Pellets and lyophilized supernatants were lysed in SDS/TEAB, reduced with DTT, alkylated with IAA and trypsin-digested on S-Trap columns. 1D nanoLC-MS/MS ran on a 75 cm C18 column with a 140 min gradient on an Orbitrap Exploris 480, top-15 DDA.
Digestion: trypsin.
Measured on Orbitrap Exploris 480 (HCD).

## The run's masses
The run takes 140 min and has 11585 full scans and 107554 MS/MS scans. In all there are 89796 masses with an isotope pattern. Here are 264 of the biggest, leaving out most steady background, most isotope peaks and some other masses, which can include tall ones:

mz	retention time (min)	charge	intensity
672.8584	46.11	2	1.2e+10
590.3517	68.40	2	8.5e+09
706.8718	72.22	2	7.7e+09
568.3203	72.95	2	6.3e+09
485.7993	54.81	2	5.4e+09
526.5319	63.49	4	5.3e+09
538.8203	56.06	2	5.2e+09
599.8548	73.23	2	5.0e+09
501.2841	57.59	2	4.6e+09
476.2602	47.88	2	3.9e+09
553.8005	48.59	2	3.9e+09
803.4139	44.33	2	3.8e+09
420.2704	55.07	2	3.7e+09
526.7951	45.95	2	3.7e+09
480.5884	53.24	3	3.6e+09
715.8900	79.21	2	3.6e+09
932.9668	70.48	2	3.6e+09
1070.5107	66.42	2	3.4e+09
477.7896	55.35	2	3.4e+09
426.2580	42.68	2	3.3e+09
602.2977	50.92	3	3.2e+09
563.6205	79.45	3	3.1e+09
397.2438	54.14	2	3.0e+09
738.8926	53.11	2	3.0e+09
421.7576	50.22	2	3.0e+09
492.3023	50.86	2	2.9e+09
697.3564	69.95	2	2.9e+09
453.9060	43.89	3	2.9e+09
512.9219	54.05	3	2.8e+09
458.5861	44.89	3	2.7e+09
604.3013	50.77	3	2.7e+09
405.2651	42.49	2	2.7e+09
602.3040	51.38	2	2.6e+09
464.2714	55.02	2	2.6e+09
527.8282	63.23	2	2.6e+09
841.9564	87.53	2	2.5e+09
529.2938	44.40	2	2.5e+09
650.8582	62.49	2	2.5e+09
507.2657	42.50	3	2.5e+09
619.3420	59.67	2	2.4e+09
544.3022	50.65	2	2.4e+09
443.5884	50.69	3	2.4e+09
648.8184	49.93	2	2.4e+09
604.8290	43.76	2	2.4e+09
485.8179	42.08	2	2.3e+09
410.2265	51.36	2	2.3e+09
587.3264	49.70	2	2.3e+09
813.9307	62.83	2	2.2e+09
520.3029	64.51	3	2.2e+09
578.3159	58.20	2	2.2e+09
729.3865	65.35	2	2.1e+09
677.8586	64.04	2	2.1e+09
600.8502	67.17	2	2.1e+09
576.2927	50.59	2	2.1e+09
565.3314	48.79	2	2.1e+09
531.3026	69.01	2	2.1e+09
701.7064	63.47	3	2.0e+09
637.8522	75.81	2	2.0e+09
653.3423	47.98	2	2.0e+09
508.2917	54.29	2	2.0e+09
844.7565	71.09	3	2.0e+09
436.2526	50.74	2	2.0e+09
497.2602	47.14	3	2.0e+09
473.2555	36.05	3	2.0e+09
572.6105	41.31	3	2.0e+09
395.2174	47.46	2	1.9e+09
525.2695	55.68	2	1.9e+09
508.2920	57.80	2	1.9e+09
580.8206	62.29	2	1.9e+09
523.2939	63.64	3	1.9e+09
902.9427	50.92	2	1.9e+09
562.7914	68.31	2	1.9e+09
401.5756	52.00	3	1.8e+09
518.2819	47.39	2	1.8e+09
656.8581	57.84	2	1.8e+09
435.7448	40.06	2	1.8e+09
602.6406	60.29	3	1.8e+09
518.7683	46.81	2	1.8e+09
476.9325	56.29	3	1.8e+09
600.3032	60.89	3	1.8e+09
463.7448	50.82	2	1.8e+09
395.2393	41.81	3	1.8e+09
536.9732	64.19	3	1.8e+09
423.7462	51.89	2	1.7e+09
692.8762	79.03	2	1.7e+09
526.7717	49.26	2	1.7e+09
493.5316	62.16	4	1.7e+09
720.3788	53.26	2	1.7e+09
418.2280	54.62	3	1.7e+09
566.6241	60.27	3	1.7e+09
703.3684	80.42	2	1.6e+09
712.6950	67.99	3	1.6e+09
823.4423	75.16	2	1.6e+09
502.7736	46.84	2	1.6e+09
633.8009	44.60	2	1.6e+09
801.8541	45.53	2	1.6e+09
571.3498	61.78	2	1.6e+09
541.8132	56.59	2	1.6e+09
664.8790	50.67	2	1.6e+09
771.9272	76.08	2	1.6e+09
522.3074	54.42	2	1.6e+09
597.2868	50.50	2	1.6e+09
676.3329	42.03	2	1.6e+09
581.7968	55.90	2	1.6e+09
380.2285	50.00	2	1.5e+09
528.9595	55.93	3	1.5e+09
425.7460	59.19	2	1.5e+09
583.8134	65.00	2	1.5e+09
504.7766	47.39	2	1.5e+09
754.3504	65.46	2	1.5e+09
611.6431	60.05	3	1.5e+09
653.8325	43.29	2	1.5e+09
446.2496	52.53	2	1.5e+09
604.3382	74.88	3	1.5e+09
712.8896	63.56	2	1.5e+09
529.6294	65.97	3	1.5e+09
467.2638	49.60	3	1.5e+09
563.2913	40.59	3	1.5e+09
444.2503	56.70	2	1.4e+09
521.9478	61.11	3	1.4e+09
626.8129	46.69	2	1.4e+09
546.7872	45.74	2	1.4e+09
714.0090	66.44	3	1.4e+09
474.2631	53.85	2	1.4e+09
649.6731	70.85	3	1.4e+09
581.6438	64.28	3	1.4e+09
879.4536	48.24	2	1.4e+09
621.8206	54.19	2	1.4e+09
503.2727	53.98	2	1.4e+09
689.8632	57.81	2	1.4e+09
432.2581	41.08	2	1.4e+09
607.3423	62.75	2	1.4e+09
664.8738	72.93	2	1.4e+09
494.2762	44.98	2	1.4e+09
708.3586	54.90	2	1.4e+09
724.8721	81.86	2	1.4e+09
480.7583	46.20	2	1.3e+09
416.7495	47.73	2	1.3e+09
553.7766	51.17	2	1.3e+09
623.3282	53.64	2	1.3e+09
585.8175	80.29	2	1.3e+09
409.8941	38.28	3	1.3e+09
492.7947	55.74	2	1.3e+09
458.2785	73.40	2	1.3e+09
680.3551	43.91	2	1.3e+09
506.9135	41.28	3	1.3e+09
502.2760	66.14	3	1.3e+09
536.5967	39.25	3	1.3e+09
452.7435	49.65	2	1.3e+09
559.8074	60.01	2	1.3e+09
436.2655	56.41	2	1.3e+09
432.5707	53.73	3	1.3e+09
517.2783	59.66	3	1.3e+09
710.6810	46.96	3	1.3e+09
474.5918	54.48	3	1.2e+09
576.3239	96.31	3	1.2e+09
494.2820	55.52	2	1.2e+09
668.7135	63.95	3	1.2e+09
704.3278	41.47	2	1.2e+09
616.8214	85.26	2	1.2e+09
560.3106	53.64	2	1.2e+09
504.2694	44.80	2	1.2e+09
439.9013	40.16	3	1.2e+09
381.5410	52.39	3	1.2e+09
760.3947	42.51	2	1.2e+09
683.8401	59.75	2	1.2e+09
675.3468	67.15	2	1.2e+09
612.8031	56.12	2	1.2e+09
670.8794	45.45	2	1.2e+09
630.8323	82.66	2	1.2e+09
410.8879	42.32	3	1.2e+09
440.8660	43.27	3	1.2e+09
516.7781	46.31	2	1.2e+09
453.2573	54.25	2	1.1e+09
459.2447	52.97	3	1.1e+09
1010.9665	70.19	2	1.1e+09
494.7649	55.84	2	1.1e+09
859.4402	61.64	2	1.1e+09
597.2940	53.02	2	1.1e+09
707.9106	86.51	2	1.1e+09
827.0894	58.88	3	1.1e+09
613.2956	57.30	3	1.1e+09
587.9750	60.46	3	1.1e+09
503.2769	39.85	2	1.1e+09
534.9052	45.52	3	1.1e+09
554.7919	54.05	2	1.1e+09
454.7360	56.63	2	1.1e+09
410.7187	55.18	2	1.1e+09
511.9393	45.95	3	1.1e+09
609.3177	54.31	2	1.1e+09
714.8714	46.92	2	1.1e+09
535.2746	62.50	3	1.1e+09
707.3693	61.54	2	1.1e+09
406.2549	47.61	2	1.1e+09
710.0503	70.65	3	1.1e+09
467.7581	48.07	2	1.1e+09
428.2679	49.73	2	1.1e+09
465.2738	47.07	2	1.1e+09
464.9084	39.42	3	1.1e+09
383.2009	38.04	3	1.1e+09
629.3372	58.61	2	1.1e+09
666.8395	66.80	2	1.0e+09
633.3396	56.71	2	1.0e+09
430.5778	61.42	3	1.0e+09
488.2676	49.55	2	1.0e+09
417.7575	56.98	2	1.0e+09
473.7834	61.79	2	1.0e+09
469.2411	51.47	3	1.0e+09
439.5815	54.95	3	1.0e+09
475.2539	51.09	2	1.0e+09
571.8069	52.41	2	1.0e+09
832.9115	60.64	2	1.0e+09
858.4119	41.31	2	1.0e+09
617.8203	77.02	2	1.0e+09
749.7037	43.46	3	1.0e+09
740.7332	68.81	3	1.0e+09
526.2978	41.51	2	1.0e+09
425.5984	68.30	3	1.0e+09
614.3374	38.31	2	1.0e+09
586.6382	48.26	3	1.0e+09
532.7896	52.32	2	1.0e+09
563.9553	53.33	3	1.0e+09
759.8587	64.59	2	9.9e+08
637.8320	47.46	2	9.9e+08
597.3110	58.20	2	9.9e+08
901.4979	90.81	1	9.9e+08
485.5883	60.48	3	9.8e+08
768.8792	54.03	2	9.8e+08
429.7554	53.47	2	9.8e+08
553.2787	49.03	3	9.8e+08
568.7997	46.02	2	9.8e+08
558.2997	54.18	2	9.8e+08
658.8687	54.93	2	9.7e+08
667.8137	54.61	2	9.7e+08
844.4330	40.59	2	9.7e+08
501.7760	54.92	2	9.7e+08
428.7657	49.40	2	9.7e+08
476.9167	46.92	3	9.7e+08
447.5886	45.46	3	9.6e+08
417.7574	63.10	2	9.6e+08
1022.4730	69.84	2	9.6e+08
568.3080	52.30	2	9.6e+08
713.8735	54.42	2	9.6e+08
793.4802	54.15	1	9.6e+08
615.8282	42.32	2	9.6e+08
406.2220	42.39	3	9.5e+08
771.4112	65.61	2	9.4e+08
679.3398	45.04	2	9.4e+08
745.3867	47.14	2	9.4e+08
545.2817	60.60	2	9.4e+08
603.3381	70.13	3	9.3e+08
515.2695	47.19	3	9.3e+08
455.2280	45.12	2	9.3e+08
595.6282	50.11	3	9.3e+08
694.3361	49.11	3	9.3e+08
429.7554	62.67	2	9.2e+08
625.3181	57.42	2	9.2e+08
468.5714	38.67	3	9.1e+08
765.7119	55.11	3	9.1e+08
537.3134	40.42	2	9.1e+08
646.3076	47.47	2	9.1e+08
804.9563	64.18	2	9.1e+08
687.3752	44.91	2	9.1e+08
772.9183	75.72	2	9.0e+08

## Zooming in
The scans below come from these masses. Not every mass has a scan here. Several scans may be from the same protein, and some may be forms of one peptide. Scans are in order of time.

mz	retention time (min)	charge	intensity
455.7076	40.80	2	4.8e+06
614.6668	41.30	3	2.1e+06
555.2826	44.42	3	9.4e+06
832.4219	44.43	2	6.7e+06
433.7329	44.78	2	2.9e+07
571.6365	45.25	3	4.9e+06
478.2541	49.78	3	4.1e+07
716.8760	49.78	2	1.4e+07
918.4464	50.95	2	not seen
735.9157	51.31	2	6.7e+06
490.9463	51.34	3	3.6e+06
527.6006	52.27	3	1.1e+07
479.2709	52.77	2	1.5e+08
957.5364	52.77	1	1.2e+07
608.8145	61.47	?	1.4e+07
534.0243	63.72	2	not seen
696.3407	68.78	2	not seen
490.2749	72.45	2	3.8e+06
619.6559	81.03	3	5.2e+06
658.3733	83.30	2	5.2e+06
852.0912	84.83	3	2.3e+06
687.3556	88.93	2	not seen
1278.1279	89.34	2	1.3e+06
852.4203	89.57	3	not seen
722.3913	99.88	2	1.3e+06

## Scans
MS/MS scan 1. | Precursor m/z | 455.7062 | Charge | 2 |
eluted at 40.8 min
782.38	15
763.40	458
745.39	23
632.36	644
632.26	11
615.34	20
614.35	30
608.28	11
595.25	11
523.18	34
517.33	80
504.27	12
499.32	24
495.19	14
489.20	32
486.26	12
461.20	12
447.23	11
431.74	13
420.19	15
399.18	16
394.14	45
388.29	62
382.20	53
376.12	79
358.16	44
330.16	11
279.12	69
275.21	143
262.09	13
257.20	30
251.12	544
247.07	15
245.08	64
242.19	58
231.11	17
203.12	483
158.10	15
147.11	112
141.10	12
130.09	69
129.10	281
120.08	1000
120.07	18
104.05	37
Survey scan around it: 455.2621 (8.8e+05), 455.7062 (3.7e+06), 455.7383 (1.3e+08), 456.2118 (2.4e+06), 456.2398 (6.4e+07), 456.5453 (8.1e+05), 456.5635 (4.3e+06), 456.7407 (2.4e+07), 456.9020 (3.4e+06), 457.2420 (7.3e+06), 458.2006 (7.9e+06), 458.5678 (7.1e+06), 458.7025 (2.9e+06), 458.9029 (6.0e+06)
Likeliest peptide: no peptide assigned
Seems to contain ions of: FMDEIKK, 2+, precursor 455.74. Ions: y1 147.11, y2 275.21, b2 279.12, y3 388.29, b3 394.14, y4 517.33, y5 632.36, y6 763.40

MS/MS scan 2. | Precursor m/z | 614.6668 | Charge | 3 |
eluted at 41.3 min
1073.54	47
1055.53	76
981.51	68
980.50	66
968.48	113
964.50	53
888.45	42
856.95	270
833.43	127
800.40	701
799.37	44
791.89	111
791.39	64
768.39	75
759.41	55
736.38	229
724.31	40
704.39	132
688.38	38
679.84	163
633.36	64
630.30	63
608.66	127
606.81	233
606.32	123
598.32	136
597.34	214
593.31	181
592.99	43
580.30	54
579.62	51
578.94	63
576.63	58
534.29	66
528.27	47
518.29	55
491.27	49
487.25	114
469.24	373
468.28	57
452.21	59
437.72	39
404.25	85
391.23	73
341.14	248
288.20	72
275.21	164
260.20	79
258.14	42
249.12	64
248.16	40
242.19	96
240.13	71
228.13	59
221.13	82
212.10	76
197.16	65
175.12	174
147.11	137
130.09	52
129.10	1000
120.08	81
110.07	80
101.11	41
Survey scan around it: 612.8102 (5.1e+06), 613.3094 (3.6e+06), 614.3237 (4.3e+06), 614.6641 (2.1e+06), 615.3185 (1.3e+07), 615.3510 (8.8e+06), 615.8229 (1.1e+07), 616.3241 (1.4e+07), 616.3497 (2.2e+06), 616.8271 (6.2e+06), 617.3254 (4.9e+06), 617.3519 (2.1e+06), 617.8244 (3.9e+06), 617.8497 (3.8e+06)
Likeliest peptide: KIQIVQQEGEREVER picked at isotope +1
Estimated confidence: very strong
From: Cell filamentation protein Fic (DWX27_03805, A0A412PGF3, Bacteroides intestinalis)
Fragment ions:
mz,ion
800.40,y13 2+
856.95,y14 2+
736.38,y12 2+
175.12,y1
679.84,y11 2+
608.66,parent-NH3 3+
791.89,y13-NH3 2+
242.19,b2
630.30,y10 2+
101.11,a1
437.72,y7 2+
688.38,y5

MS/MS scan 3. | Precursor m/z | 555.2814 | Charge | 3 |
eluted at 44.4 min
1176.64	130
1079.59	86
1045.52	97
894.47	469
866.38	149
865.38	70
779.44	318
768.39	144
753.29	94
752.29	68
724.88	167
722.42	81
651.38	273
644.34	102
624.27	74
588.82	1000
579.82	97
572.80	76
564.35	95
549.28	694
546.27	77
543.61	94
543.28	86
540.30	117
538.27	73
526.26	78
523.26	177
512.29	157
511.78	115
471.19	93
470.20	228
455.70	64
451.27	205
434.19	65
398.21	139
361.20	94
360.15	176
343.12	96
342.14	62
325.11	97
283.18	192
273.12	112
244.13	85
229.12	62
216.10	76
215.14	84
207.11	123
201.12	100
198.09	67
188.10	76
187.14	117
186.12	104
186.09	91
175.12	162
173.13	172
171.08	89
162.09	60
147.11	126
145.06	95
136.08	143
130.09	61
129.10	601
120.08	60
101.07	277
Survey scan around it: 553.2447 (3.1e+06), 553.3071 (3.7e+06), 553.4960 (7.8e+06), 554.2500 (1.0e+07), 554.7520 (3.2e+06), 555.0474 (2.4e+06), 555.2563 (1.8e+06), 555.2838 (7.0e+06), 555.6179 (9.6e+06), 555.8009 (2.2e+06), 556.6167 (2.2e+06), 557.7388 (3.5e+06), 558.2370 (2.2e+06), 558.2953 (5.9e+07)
Likeliest peptide: QSSGQPGKDGASLYIR
Estimated confidence: very strong
From: TonB-dependent receptor (DWX27_06675, A0AAQ0RTM9, Bacteroides intestinalis)
Fragment ions:
mz,ion
588.82,y11 2+
549.28,parent-H2O 3+
894.47,y8
779.44,y7
101.07,a1
651.38,y5
470.20,b5-H2O
451.27,y3
283.18,PGK internal
360.15,b4
173.13,SL-CO internal
724.88,y14 2+
175.12,y1
768.39,y15 2+
136.08,imm. Y
398.21,PGKD internal
1176.64,y11
540.30,y10 2+
511.78,y9 2+
273.12,SGQ internal
186.12,GK internal
644.34,y12-NH3 2+
201.12,SL internal
579.82,y11-H2O 2+
343.12,b4-NH3
145.06,SG internal
564.35,y4
186.09,GQ internal
1079.59,y10
244.13,KD internal
722.42,y6
526.26,PGKDGA internal
188.10,a2
216.10,b2
624.27,b7-H2O
198.09,b2-H2O
342.14,b4-H2O

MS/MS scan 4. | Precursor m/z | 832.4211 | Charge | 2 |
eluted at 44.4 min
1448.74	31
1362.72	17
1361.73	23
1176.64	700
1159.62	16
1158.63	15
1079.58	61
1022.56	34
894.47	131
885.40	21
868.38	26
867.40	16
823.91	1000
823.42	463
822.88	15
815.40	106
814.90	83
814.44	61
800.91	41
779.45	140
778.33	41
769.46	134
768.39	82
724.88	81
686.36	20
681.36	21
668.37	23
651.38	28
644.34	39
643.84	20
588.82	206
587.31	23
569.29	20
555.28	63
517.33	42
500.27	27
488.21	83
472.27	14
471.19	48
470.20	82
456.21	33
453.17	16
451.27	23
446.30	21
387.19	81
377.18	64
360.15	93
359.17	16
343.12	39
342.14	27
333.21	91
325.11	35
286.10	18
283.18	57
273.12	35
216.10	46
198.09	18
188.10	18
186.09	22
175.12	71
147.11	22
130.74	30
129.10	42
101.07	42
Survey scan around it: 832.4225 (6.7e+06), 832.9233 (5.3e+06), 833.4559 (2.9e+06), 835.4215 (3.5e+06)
Same neutral mass as scan 3, at another charge and at about the same time. Shared peaks include scan 3's y3, y5, y8, y10, y11, y11 2+, y14 2+ and y15 2+.
Likeliest peptide: QSSGQPGKDGASLYIR
Estimated confidence: very strong
From: TonB-dependent receptor (DWX27_06675, A0AAQ0RTM9, Bacteroides intestinalis)
Fragment ions:
mz,ion
823.91,parent-NH3 2+
1176.64,y11
823.42,parent-H2O 2+
588.82,y11 2+
894.47,y8
360.15,b4
488.21,b5
768.39,y15 2+
470.20,b5-H2O
724.88,y14 2+
175.12,y1
377.18,b8-NH3 2+
1079.58,y10
283.18,PGK internal
471.19,b5-NH3
216.10,b2
101.07,a1
343.12,b4-NH3
644.34,y12-NH3 2+
273.12,SGQ internal
1022.56,y9
1448.74,y14
651.38,y5
342.14,b4-H2O
868.38,b9-NH3
451.27,y3
186.09,GQ internal
681.36,y13 2+
885.40,b9
643.84,y12-H2O 2+
198.09,b2-H2O
188.10,a2
286.10,b3-NH3
867.40,b9-H2O
1159.62,y11-NH3
1158.63,y11-H2O

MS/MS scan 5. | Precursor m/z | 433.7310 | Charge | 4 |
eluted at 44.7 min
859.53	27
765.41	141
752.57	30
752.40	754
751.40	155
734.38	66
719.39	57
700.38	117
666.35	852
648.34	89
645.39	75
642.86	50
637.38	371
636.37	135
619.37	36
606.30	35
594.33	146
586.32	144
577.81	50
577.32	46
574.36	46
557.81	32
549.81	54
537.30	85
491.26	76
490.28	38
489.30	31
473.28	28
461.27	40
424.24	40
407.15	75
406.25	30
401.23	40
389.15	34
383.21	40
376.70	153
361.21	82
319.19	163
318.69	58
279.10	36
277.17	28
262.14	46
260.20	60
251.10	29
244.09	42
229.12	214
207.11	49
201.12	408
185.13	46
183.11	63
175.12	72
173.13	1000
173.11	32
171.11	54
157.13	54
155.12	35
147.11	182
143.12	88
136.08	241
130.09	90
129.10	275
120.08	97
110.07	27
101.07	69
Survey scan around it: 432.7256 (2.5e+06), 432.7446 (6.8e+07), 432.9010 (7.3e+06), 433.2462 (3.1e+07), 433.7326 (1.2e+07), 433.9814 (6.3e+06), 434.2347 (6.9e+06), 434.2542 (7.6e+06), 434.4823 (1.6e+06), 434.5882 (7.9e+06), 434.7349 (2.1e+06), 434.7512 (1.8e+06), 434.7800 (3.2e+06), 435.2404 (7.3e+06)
Likeliest peptide: TVGNYIYDIVGTAAFK
Estimated confidence: moderate
From: Protein phosphatase 2C domain-containing protein (LDZ35_21900, A0AAW4STU0, Bacteroides xylanisolvens), if the peptide is right
Fragment ions:
mz,ion
173.13,a2
201.12,b2
129.10,y1-H2O
136.08,imm. Y
147.11,y1
120.08,imm. F
130.09,y1-NH3
648.34,b6
537.30,y5
183.11,y3 2+
Another precursor seems to contribute: IAEQTLALGKEK, 3+, precursor 434.25. Ions: b2 185.13, y4 461.27, y5 574.36, y6 645.39, y8 859.53

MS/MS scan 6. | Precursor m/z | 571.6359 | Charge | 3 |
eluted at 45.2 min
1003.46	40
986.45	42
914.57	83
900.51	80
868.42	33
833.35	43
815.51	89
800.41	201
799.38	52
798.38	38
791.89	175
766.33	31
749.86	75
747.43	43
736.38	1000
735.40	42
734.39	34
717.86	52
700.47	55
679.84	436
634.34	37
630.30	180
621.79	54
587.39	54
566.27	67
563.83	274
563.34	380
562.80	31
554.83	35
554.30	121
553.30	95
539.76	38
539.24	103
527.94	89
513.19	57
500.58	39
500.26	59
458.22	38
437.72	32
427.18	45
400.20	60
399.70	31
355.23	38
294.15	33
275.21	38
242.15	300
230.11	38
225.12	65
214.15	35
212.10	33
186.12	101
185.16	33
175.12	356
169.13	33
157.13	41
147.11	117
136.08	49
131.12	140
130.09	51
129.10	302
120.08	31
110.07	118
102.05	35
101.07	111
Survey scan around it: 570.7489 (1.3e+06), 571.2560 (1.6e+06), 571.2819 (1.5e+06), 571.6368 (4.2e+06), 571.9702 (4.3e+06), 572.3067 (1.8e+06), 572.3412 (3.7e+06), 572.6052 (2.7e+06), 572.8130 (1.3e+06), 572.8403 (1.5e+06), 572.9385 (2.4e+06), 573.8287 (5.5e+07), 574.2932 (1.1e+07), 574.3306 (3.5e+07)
Likeliest peptide: IQIVQQEGEREVER
Estimated confidence: very strong
From: Cell filamentation protein Fic (DWX27_03805, A0A412PGF3, Bacteroides intestinalis)
Fragment ions:
mz,ion
736.38,y12 2+
679.84,y11 2+
175.12,y1
242.15,b2
800.41,y13 2+
630.30,y10 2+
791.89,y13-NH3 2+
101.07,imm. Q
566.27,y9 2+
225.12,b2-NH3
400.20,y6-H2O 2+
621.79,y10-NH3 2+
986.45,y8-NH3
355.23,b3
214.15,a2
102.05,imm. E
437.72,y7 2+

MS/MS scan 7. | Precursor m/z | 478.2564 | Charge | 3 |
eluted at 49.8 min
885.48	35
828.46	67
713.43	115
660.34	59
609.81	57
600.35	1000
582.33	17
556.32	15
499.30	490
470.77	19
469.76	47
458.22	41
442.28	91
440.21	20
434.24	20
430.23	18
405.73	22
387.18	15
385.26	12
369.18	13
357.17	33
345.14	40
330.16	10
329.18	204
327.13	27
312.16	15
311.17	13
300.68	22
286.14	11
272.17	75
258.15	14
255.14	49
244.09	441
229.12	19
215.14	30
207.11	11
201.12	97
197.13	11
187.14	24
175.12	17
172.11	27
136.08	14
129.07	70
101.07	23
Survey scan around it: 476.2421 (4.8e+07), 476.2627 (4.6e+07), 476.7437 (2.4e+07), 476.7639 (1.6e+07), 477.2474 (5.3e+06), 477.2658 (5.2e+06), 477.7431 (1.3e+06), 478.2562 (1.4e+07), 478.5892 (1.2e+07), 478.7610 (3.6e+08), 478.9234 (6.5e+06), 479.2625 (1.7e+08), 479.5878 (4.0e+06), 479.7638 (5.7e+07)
Likeliest peptide: ITYDQDRVPIGR
Estimated confidence: strong
From: TonB-dependent receptor (DWX27_06675, A0AAQ0RTM9, Bacteroides intestinalis)
Fragment ions:
mz,ion
442.28,y4
660.34,y11 2+
609.81,y10 2+
215.14,b2
187.14,a2
101.07,imm. Q
470.77,y8 2+
175.12,y1
136.08,imm. Y
197.13,b2-H2O
Another precursor seems to contribute: AGDITGGLPR, 2+, precursor 478.76. Ions: b2 129.07, b3 244.09, y2 272.17, b4 357.17, y3 385.26, b5 458.22, y5 499.30, y6 600.35, y7 713.43, y8 828.46, y9 885.48

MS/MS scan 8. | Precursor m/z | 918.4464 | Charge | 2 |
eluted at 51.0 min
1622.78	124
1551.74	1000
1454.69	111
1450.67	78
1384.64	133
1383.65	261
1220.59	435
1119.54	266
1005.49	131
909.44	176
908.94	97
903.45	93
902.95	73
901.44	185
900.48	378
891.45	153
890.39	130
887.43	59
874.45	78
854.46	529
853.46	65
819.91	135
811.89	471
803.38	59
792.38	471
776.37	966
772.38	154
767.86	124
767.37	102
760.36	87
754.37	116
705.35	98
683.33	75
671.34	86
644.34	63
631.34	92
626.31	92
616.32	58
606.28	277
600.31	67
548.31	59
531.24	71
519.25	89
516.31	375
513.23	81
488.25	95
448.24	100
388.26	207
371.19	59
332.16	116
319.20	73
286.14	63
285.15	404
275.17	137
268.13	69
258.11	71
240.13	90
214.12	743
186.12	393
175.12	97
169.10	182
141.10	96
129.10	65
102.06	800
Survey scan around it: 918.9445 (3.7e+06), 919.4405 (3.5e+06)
Likeliest peptide: NVAPAYTNNVSVSGGTER
Estimated confidence: very strong
From: TonB-dependent receptor (DWX27_06675, A0AAQ0RTM9, Bacteroides intestinalis)
Fragment ions:
mz,ion
1551.74,y15
776.37,y15 2+
102.06,imm. E
214.12,b2
792.38,y8
811.89,y16 2+
1220.59,y12
285.15,b3
186.12,a2
606.28,y6
1119.54,y11
1383.65,y13
169.10,AP internal
909.44,parent-H2O 2+
891.45,y9
1005.49,y10
1622.78,y16
767.86,y15-NH3 2+
332.16,PAY internal
1454.69,y14
767.37,y15-H2O 2+
705.35,y7
175.12,y1
141.10,AP-CO internal
240.13,APA internal
519.25,y5
268.13,b3-NH3
803.38,y16-NH3 2+

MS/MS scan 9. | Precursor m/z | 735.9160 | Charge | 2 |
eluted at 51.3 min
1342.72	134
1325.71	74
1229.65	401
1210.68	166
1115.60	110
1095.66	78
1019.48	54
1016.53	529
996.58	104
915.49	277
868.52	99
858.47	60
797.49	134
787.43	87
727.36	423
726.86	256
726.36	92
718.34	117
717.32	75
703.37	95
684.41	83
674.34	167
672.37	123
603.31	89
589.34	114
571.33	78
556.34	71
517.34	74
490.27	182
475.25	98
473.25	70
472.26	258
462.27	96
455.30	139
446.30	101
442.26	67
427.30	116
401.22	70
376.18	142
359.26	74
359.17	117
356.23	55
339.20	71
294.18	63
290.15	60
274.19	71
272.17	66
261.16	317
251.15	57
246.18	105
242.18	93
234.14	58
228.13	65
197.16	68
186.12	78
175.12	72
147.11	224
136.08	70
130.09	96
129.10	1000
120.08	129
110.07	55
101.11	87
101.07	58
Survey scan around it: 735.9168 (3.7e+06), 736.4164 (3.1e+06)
Likeliest peptide: KINVTGAIAQVDNK
Estimated confidence: very strong
From: TonB-dependent receptor (DWX27_06675, A0AAQ0RTM9, Bacteroides intestinalis)
Fragment ions:
mz,ion
129.10,y1-H2O
1016.53,y10
1229.65,y12
261.16,y2
915.49,y9
147.11,y1
674.34,y6
1210.68,b12
376.18,y3
455.30,b4
1342.72,y13
797.49,b8
427.30,a4
1115.60,y11
996.58,b10
868.52,b9
475.25,y4
130.09,y1-NH3
242.18,b2
603.31,y5
787.43,y7
101.11,a1
684.41,b7
1095.66,b11
1325.71,y13-NH3
339.20,b3-NH3
556.34,b5
228.13,IN internal
858.47,y8
101.07,imm. Q
356.23,b3

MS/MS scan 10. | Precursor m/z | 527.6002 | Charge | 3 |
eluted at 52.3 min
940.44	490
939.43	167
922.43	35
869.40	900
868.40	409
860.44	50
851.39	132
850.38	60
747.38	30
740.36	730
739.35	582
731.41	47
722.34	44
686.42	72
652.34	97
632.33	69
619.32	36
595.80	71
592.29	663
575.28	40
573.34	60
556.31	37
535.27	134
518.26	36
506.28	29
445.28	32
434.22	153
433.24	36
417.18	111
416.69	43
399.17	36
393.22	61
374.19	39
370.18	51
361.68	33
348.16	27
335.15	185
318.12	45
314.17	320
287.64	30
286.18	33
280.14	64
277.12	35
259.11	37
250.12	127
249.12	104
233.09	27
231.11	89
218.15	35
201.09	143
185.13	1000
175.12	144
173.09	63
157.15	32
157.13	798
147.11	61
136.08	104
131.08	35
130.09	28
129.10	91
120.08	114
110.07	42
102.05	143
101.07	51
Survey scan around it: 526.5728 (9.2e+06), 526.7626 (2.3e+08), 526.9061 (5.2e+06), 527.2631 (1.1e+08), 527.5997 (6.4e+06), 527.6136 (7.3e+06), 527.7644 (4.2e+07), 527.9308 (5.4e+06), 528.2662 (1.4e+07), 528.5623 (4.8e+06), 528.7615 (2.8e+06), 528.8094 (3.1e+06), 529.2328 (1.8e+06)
Likeliest peptide: NYLSDKEVSQLER
Estimated confidence: strong
From: Cell filamentation protein Fic (DWX27_03805, A0A412PGF3, Bacteroides intestinalis)
Fragment ions:
mz,ion
175.12,y1
102.05,imm. E
250.12,a2
417.18,b7-NH3 2+
136.08,imm. Y
652.34,y11 2+
595.80,y10 2+
632.33,y5
850.38,b7
101.07,imm. Q
860.44,y7
731.41,y6
416.69,b7-H2O 2+
Another precursor seems to contribute: IAEFGTVC[+57.0215]R, 2+, precursor 526.76. Ions: b2 185.13, b3 314.17, y2 335.15, y3 434.22, b5 518.26, y4 535.27, y5 592.29, y6 739.35, y7 868.40, y8 939.43

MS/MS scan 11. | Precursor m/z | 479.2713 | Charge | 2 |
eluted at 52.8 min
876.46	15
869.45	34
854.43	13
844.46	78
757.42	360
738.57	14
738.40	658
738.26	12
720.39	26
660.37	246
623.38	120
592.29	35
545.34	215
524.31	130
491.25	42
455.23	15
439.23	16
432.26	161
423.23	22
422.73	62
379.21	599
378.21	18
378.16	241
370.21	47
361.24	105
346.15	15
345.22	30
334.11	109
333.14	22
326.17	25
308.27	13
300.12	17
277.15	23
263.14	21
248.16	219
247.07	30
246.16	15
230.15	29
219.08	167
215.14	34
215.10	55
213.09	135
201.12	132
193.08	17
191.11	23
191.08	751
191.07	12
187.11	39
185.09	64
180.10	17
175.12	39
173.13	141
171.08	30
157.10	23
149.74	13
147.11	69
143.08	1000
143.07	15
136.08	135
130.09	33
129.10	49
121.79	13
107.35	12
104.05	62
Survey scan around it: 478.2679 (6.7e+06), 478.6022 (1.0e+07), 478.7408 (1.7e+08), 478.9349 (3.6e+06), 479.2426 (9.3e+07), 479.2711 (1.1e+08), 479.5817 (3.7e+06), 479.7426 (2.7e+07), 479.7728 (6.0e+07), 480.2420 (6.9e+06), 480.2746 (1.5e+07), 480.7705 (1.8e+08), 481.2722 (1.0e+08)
Likeliest peptide: ISPDLSVAR
Estimated confidence: very strong
From: Ribosome-binding factor A (rbfA, A0A412P617, Bacteroides intestinalis)
Fragment ions:
mz,ion
379.21,y7 2+
757.42,y7
660.37,y6
545.34,y5
432.26,y4
173.13,a2
201.12,b2
844.46,y8
422.73,y8 2+
370.21,y7-H2O 2+
175.12,y1
345.22,y3
326.17,PDL internal
300.12,SPD internal
246.16,y2
Another precursor seems to contribute: SMDVYITK, 2+, precursor 478.74. Ions: y1 147.11, b2 219.08, y2 248.16, b3 334.11, y3 361.24, y4 524.31, y5 623.38, y6 738.40, y7 869.45

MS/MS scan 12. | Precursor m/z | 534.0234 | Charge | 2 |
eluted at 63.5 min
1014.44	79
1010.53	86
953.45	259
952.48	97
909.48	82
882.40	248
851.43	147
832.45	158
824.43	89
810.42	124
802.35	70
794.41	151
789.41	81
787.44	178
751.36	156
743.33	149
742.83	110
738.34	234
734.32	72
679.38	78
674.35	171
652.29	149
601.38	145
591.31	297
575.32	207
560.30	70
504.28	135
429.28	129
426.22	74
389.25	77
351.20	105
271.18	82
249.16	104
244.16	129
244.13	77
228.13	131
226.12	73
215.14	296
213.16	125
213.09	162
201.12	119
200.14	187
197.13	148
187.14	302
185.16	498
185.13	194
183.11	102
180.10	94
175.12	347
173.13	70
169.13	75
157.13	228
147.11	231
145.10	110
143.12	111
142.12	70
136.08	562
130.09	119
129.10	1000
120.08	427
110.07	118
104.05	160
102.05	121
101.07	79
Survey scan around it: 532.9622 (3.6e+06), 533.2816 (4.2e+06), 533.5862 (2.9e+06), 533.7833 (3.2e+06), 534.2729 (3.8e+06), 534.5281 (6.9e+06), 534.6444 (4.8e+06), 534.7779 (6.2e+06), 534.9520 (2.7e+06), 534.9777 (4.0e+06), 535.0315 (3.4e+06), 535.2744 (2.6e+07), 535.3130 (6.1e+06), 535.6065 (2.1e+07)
Likeliest peptide: unidentified
Seems to contain ions of: AGLDAYTVMSYPGKK, 3+, precursor 534.27. Ions: y1 147.11, y4 429.28, y6 679.38, y7 810.42, y8 909.48, y9 1010.53

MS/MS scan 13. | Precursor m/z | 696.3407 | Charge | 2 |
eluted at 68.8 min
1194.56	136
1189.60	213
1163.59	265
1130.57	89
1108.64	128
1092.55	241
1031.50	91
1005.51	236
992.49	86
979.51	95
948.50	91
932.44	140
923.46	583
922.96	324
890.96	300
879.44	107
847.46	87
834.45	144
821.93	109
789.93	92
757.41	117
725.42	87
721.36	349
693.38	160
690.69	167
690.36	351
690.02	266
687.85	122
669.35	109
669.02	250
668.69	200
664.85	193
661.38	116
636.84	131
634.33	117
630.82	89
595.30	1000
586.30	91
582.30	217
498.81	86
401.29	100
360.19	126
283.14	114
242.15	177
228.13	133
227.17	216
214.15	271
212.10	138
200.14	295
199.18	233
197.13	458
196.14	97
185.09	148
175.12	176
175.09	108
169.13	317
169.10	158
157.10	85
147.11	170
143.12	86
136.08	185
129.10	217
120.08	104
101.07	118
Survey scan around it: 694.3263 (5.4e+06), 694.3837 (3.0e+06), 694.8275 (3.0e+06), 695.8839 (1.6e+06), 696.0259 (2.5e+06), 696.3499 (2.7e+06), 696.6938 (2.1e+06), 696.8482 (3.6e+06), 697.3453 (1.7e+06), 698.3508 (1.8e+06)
Likeliest peptide: MAPSGNLSSMLAGR
Estimated confidence: very strong
From: TonB-dependent receptor (DWX27_06675, A0AAQ0RTM9, Bacteroides intestinalis)
Fragment ions:
mz,ion
595.30,y12 2+
721.36,y7
1092.55,y11
1005.51,y10
1189.60,y12
242.15,LAG internal
175.12,y1
834.45,y8
634.33,y6
175.09,a2
586.30,y12-H2O 2+
948.50,y9
630.82,y13 2+

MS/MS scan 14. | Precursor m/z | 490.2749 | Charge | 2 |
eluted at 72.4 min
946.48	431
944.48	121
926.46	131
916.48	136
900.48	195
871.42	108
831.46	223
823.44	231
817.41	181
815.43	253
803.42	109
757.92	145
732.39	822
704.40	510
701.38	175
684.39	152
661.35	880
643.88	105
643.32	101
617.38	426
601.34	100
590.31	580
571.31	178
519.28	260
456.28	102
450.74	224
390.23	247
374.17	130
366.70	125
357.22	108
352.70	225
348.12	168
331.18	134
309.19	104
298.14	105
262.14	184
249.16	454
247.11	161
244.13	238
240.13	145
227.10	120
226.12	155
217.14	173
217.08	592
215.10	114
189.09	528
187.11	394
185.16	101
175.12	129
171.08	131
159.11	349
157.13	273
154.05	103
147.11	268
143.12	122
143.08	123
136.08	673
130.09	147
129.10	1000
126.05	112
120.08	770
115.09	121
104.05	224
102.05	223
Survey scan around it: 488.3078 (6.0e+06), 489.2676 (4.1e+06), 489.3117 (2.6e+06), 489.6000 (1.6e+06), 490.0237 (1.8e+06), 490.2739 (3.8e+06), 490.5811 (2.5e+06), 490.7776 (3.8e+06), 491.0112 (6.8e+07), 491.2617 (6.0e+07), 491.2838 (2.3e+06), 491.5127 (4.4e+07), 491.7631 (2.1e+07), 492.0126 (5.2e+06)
Likeliest peptide: unidentified
Seems to contain ions of: VSEMIDKLVDVAAAEKDK, 4+, precursor 491.01. Ions: y1 147.11, b2 187.11, y2 262.14, y3 390.23, y4 519.28, y5 590.31, y6 661.35, y7 732.39, y8 831.46, b8 916.48, y9 946.48

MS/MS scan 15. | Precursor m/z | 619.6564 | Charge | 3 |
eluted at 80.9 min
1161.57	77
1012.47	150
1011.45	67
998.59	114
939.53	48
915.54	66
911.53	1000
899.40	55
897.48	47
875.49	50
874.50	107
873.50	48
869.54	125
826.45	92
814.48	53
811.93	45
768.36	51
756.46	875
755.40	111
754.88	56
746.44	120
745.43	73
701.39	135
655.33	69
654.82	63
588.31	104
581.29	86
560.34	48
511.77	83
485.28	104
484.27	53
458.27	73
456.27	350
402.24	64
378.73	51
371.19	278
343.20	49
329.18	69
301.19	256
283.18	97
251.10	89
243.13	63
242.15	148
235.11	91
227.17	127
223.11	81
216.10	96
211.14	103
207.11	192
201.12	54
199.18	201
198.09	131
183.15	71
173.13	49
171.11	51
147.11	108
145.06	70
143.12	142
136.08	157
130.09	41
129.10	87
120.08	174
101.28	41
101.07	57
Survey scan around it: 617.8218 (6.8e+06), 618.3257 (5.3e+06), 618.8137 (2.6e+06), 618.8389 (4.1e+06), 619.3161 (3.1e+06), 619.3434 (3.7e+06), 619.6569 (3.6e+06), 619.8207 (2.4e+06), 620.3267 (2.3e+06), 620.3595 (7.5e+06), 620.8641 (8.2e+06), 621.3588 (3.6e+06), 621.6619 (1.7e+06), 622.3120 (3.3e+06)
Likeliest peptide: AYLSIFPSEKAEEMIK picked at isotope +1
Estimated confidence: moderate
From: Ribosome-binding factor A (rbfA, A0A412P617, Bacteroides intestinalis), if the peptide is right
Fragment ions:
mz,ion
207.11,a2
120.08,imm. F
136.08,imm. Y
147.11,y1
235.11,b2
129.10,y1-H2O
581.29,y10 2+
1161.57,y10
655.33,y11 2+ M+1
654.82,y11 2+
754.88,y13 2+
130.09,y1-NH3

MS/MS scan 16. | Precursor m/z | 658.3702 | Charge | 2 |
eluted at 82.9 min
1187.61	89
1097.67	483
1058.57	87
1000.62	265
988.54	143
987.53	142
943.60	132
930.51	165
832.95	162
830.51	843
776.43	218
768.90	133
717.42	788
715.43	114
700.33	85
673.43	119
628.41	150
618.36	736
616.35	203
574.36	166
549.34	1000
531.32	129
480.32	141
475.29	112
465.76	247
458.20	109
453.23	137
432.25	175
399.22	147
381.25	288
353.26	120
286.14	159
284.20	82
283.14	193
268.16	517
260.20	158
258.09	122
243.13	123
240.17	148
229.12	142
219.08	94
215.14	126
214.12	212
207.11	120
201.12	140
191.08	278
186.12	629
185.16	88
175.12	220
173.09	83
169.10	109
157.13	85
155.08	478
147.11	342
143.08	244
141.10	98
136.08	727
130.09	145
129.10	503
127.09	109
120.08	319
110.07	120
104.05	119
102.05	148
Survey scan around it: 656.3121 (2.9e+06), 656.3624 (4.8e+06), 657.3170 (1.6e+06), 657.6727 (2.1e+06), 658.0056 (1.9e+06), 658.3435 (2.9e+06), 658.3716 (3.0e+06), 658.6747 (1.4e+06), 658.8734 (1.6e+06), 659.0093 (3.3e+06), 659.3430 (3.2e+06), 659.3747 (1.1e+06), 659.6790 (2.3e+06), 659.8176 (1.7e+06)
Likeliest peptide: SMPGILVSVSAVR
Estimated confidence: very strong
From: Ribosome-binding factor A (rbfA, A0A412P617, Bacteroides intestinalis)
Fragment ions:
mz,ion
549.34,y11 2+
830.51,y8
717.42,y7
618.36,y6
268.16,PGI internal
1097.67,y11
381.25,PGIL internal
191.08,a2
1000.62,y10
175.12,y1
432.25,y4
480.32,PGILV internal
531.32,y5
104.05,imm. M
219.08,b2
284.20,GIL internal
Another precursor seems to contribute: NVPC[+57.0215]TVIEAGPC[+57.0215]VVTQVK, 3+, precursor 657.67. Ions: y1 147.11, b2 214.12, y4 475.29, y5 574.36, y8 930.51, y9 987.53, y10 1058.57, y11 1187.61

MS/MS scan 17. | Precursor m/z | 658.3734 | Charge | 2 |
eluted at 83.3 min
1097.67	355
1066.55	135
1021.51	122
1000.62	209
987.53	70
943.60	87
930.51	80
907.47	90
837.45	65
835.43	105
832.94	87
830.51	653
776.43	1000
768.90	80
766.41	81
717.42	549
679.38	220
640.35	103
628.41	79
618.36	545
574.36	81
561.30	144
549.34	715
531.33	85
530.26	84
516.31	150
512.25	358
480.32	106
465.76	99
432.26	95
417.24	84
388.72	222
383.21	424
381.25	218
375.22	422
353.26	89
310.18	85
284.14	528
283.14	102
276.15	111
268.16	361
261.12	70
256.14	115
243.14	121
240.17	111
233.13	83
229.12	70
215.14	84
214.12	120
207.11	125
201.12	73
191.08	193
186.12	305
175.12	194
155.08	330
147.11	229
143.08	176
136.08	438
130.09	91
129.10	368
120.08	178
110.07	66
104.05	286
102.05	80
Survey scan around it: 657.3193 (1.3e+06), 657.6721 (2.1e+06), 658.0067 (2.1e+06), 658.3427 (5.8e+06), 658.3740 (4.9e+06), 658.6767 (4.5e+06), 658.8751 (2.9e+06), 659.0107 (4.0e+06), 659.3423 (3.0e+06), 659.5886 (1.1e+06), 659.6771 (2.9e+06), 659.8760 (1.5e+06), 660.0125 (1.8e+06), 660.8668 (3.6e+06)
The same precursor as scan 16 and at about the same time. Shared peaks include scan 16's y4, y5, y6, y7, y8, y10, y11 and y11 2+.
Likeliest peptide: SMPGILVSVSAVR
Estimated confidence: very strong
From: Ribosome-binding factor A (rbfA, A0A412P617, Bacteroides intestinalis)
Fragment ions:
mz,ion
549.34,y11 2+
830.51,y8
717.42,y7
618.36,y6
268.16,PGI internal
1097.67,y11
104.05,imm. M
381.25,PGIL internal
1000.62,y10
175.12,y1
191.08,a2
480.32,PGILV internal
432.26,y4
943.60,y9
531.33,y5

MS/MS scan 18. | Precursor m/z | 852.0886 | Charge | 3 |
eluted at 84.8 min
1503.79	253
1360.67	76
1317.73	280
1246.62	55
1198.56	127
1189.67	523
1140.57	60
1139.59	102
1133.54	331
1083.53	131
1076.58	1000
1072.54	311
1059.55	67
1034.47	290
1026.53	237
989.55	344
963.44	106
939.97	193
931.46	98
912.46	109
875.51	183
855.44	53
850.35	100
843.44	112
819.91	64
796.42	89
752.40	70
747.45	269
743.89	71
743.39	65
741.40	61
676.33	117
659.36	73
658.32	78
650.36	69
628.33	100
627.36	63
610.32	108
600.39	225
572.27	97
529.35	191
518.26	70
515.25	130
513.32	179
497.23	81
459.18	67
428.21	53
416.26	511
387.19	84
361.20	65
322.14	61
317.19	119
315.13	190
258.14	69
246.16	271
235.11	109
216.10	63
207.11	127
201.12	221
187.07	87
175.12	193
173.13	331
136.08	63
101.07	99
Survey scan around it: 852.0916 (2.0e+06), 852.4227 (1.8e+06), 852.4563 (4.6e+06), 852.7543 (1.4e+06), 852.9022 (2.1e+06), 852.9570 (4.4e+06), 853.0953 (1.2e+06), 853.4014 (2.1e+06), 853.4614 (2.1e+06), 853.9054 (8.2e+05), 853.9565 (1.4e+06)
Likeliest peptide: AYSPSGLPVGSLNLDGNGNNNPVAAR
Estimated confidence: very strong
From: TonB-dependent receptor (DWX27_06675, A0AAQ0RTM9, Bacteroides intestinalis)
Fragment ions:
mz,ion
416.26,y4
246.16,y2
175.12,y1
939.97,y19 2+
513.32,y5
1083.53,y11
1198.56,y12
207.11,a2
317.19,y3
676.33,b7
912.46,y9
235.11,b2
931.46,y19-NH3 2+
658.32,b7-H2O
627.36,y6
136.08,imm. Y
322.14,b3
741.40,y7
855.44,y8
Another precursor seems to contribute: TVGEQLSNQFAIGLAR, 2+, precursor 852.46. Ions: b2 201.12, b3 258.14, b4 387.19, b5 515.25, y5 529.35, y6 600.39, b6 628.33, y7 747.45, y8 875.51, y9 989.55, y10 1076.58, y11 1189.67, y12 1317.73, y14 1503.79

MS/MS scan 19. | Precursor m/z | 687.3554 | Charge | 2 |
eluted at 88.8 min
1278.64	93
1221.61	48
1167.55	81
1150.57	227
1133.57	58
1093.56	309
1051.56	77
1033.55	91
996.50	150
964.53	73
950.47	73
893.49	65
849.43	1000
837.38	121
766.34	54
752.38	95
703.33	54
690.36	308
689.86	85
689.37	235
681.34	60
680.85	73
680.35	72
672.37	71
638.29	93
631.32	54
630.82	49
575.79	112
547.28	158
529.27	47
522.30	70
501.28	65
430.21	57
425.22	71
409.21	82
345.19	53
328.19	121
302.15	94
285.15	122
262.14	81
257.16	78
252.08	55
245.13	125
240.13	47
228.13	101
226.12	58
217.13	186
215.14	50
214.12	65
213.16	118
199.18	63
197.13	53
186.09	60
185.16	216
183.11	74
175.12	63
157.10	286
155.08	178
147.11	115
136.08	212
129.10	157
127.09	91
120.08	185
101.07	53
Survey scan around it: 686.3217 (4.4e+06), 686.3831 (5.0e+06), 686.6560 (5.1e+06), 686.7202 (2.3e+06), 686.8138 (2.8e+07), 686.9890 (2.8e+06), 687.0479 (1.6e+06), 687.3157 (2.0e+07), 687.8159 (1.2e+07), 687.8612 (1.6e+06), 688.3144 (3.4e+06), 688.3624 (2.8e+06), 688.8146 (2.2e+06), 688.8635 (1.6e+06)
Likeliest peptide: KSESRTYFLDK
Estimated confidence: weak
From: RteC protein (DWX27_17195, A0AAQ0LKQ2, Bacteroides intestinalis), if the peptide is right
Fragment ions:
mz,ion
689.37,b6
136.08,imm. Y
120.08,imm. F
129.10,y1-H2O
147.11,y1
262.14,y2
522.30,y4

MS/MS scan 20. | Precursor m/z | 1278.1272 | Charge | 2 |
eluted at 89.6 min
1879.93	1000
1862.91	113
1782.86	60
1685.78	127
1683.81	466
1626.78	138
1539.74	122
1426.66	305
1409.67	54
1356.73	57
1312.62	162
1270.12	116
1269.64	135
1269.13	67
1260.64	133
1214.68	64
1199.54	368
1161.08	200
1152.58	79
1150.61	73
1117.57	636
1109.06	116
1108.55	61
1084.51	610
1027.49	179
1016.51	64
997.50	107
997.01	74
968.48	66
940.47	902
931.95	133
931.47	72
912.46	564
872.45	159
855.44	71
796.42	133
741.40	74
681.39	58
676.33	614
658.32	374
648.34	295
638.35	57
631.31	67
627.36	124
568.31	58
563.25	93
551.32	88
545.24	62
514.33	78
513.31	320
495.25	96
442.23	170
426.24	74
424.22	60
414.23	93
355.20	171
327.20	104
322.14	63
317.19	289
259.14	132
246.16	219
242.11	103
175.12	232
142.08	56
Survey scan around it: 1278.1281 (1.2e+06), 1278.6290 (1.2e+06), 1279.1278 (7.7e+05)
Against scan 18, the neutral mass is about 1.00 Da heavier. Recurring here: scan 18's y1, y2, y3, y5, y6, y7, y8 and y9. Moved by the same mass, divided by the ion's charge: scan 18's y11 to 1084.51, y12 to 1199.54, y19 2+ to 940.47.
Likeliest peptide: AYSPSGLPVGSLNLDGN[+0.9840]GNNNPVAAR
Estimated confidence: very strong
From: TonB-dependent receptor (DWX27_06675, A0AAQ0RTM9, Bacteroides intestinalis)
Fragment ions:
mz,ion
1879.93,y19
940.47,y19 2+
1117.57,y23 2+
676.33,b7
1084.51,y11
912.46,y9
1683.81,y17
658.32,b7-H2O
1199.54,y12
513.31,y5
1426.66,y14
648.34,a7
317.19,y3
175.12,y1
246.16,y2
1161.08,y24 2+
1027.49,y10
355.20,PSGL internal
1312.62,y13
872.45,b9
1626.78,y16
1269.64,parent-H2O 2+ M+1
931.95,y19-NH3 2+
627.36,y6
1539.74,y15
1109.06,y23-NH3 2+
1862.91,y19-NH3
997.50,y20 2+ M+1
242.11,PSG internal
563.25,b6
551.32,PSGLPV internal
741.40,y7
997.01,y20 2+
931.47,y19-H2O 2+
855.44,y8
1269.13,parent-H2O 2+
1016.51,b11
322.14,b3
545.24,b6-H2O
1108.55,y23-H2O 2+
1782.86,y18
568.31,PVGSLN internal
1356.73,b14

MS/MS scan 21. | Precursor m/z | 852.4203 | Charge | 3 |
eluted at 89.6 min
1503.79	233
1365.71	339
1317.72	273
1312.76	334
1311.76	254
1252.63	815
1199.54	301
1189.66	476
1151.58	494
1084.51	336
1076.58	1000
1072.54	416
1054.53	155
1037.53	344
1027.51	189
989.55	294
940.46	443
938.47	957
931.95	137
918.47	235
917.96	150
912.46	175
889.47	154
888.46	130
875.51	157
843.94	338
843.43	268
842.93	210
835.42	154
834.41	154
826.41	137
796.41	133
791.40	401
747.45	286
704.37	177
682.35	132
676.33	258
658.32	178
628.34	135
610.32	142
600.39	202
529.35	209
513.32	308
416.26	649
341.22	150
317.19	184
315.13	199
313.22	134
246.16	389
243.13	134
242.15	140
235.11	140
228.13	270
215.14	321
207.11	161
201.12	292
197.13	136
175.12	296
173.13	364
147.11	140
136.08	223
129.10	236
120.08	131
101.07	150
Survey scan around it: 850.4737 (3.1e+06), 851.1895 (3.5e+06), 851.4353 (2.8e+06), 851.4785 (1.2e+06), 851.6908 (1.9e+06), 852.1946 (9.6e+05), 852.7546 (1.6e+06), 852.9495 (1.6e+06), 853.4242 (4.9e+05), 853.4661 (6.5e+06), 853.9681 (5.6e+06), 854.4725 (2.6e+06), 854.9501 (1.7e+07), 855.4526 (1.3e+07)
Same neutral mass as scan 20, at another charge and at about the same time. Shared peaks include that scan's y1, y2, y3, y5, y9, y11, y12 and y19 2+.
Likeliest peptide: AYSPSGLPVGSLNLDGN[+0.9840]GNNNPVAAR
Estimated confidence: moderate
Competing matches: AYSPSGLPVGSLNLDGNGNNN[+0.9840]PVAAR, very weak
From: TonB-dependent receptor (DWX27_06675, A0AAQ0RTM9, Bacteroides intestinalis)
Fragment ions for the first candidate:
mz,ion
416.26,y4
940.46,y19 2+
246.16,y2
1084.51,y11
513.32,y5
1199.54,y12
175.12,y1
676.33,b7
136.08,imm. Y
317.19,y3
658.32,b7-H2O
912.46,y9
207.11,a2
610.32,y6-NH3
235.11,b2
242.15,VAA internal
931.95,y19-NH3 2+

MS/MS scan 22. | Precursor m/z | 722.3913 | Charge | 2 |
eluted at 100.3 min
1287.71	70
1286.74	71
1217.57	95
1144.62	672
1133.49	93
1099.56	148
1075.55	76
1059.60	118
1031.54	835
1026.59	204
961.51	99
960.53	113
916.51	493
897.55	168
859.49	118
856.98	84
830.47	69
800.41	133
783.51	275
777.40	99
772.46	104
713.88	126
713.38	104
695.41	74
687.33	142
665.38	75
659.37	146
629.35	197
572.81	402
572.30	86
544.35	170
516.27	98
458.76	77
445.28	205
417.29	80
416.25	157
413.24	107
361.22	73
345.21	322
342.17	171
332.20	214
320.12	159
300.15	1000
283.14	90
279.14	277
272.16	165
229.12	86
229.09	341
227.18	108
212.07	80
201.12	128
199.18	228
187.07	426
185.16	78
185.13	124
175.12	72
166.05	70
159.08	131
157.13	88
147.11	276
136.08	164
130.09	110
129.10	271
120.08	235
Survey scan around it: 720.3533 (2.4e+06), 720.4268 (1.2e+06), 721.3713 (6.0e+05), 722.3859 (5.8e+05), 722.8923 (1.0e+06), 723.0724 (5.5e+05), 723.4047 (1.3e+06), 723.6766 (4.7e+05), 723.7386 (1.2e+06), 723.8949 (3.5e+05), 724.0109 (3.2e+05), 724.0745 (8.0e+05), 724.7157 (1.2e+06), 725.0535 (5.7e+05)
Likeliest peptide: unassigned

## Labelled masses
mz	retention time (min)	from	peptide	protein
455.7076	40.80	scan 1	unknown	-
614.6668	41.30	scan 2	KIQIVQQEGEREVER picked at isotope +1	Cell filamentation protein Fic (A0A412PGF3)
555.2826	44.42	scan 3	QSSGQPGKDGASLYIR	TonB-dependent receptor (A0AAQ0RTM9)
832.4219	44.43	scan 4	QSSGQPGKDGASLYIR	TonB-dependent receptor (A0AAQ0RTM9)
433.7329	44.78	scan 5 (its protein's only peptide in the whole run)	TVGNYIYDIVGTAAFK (uncertain)	Protein phosphatase 2C domain-containing protein (A0AAW4STU0), if the peptide is right (rests on one peptide)
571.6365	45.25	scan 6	IQIVQQEGEREVER	Cell filamentation protein Fic (A0A412PGF3)
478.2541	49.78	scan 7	ITYDQDRVPIGR	TonB-dependent receptor (A0AAQ0RTM9)
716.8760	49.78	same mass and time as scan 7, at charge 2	ITYDQDRVPIGR	TonB-dependent receptor (A0AAQ0RTM9)
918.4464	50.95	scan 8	NVAPAYTNNVSVSGGTER	TonB-dependent receptor (A0AAQ0RTM9)
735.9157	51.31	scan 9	KINVTGAIAQVDNK	TonB-dependent receptor (A0AAQ0RTM9)
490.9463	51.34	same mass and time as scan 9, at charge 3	KINVTGAIAQVDNK	TonB-dependent receptor (A0AAQ0RTM9)
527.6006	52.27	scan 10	NYLSDKEVSQLER	Cell filamentation protein Fic (A0A412PGF3)
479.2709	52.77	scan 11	ISPDLSVAR	rbfA
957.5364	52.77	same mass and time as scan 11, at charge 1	ISPDLSVAR	rbfA
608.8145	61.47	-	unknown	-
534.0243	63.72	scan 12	unknown	-
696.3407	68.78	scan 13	MAPSGNLSSMLAGR	TonB-dependent receptor (A0AAQ0RTM9)
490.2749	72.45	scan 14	unknown	-
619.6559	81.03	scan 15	AYLSIFPSEKAEEMIK picked at isotope +1 (uncertain)	rbfA, if the peptide is right
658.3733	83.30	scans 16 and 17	SMPGILVSVSAVR	rbfA
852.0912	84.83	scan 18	AYSPSGLPVGSLNLDGNGNNNPVAAR	TonB-dependent receptor (A0AAQ0RTM9)
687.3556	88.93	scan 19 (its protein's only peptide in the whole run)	KSESRTYFLDK (uncertain)	RteC protein (A0AAQ0LKQ2), if the peptide is right (rests on one peptide)
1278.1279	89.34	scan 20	AYSPSGLPVGSLNLDGN[+0.9840]GNNNPVAAR	TonB-dependent receptor (A0AAQ0RTM9)
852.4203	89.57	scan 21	AYSPSGLPVGSLNLDGN[+0.9840]GNNNPVAAR (site uncertain)	TonB-dependent receptor (A0AAQ0RTM9)
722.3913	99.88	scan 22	unknown	-

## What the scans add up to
- Scans 2, 6 and 10: 3 peptides of Cell filamentation protein Fic (DWX27_03805, A0A412PGF3, Bacteroides intestinalis). These scans cover residues 192-206 and 362-374 of its 465 residues.
- Scans 3, 4, 7, 8, 9, 13, 18, 20 and 21: 6 peptides of TonB-dependent receptor (DWX27_06675, A0AAQ0RTM9, Bacteroides intestinalis). These scans cover residues 115-128, 132-145, 153-168, 308-325, 404-429 and 855-866 of its 1036 residues.
- Scans 11, 16 and 17: 2 peptides of Ribosome-binding factor A (rbfA, A0A412P617, Bacteroides intestinalis). These scans cover residues 27-48 of its 110 residues. Scan 15 may belong here too.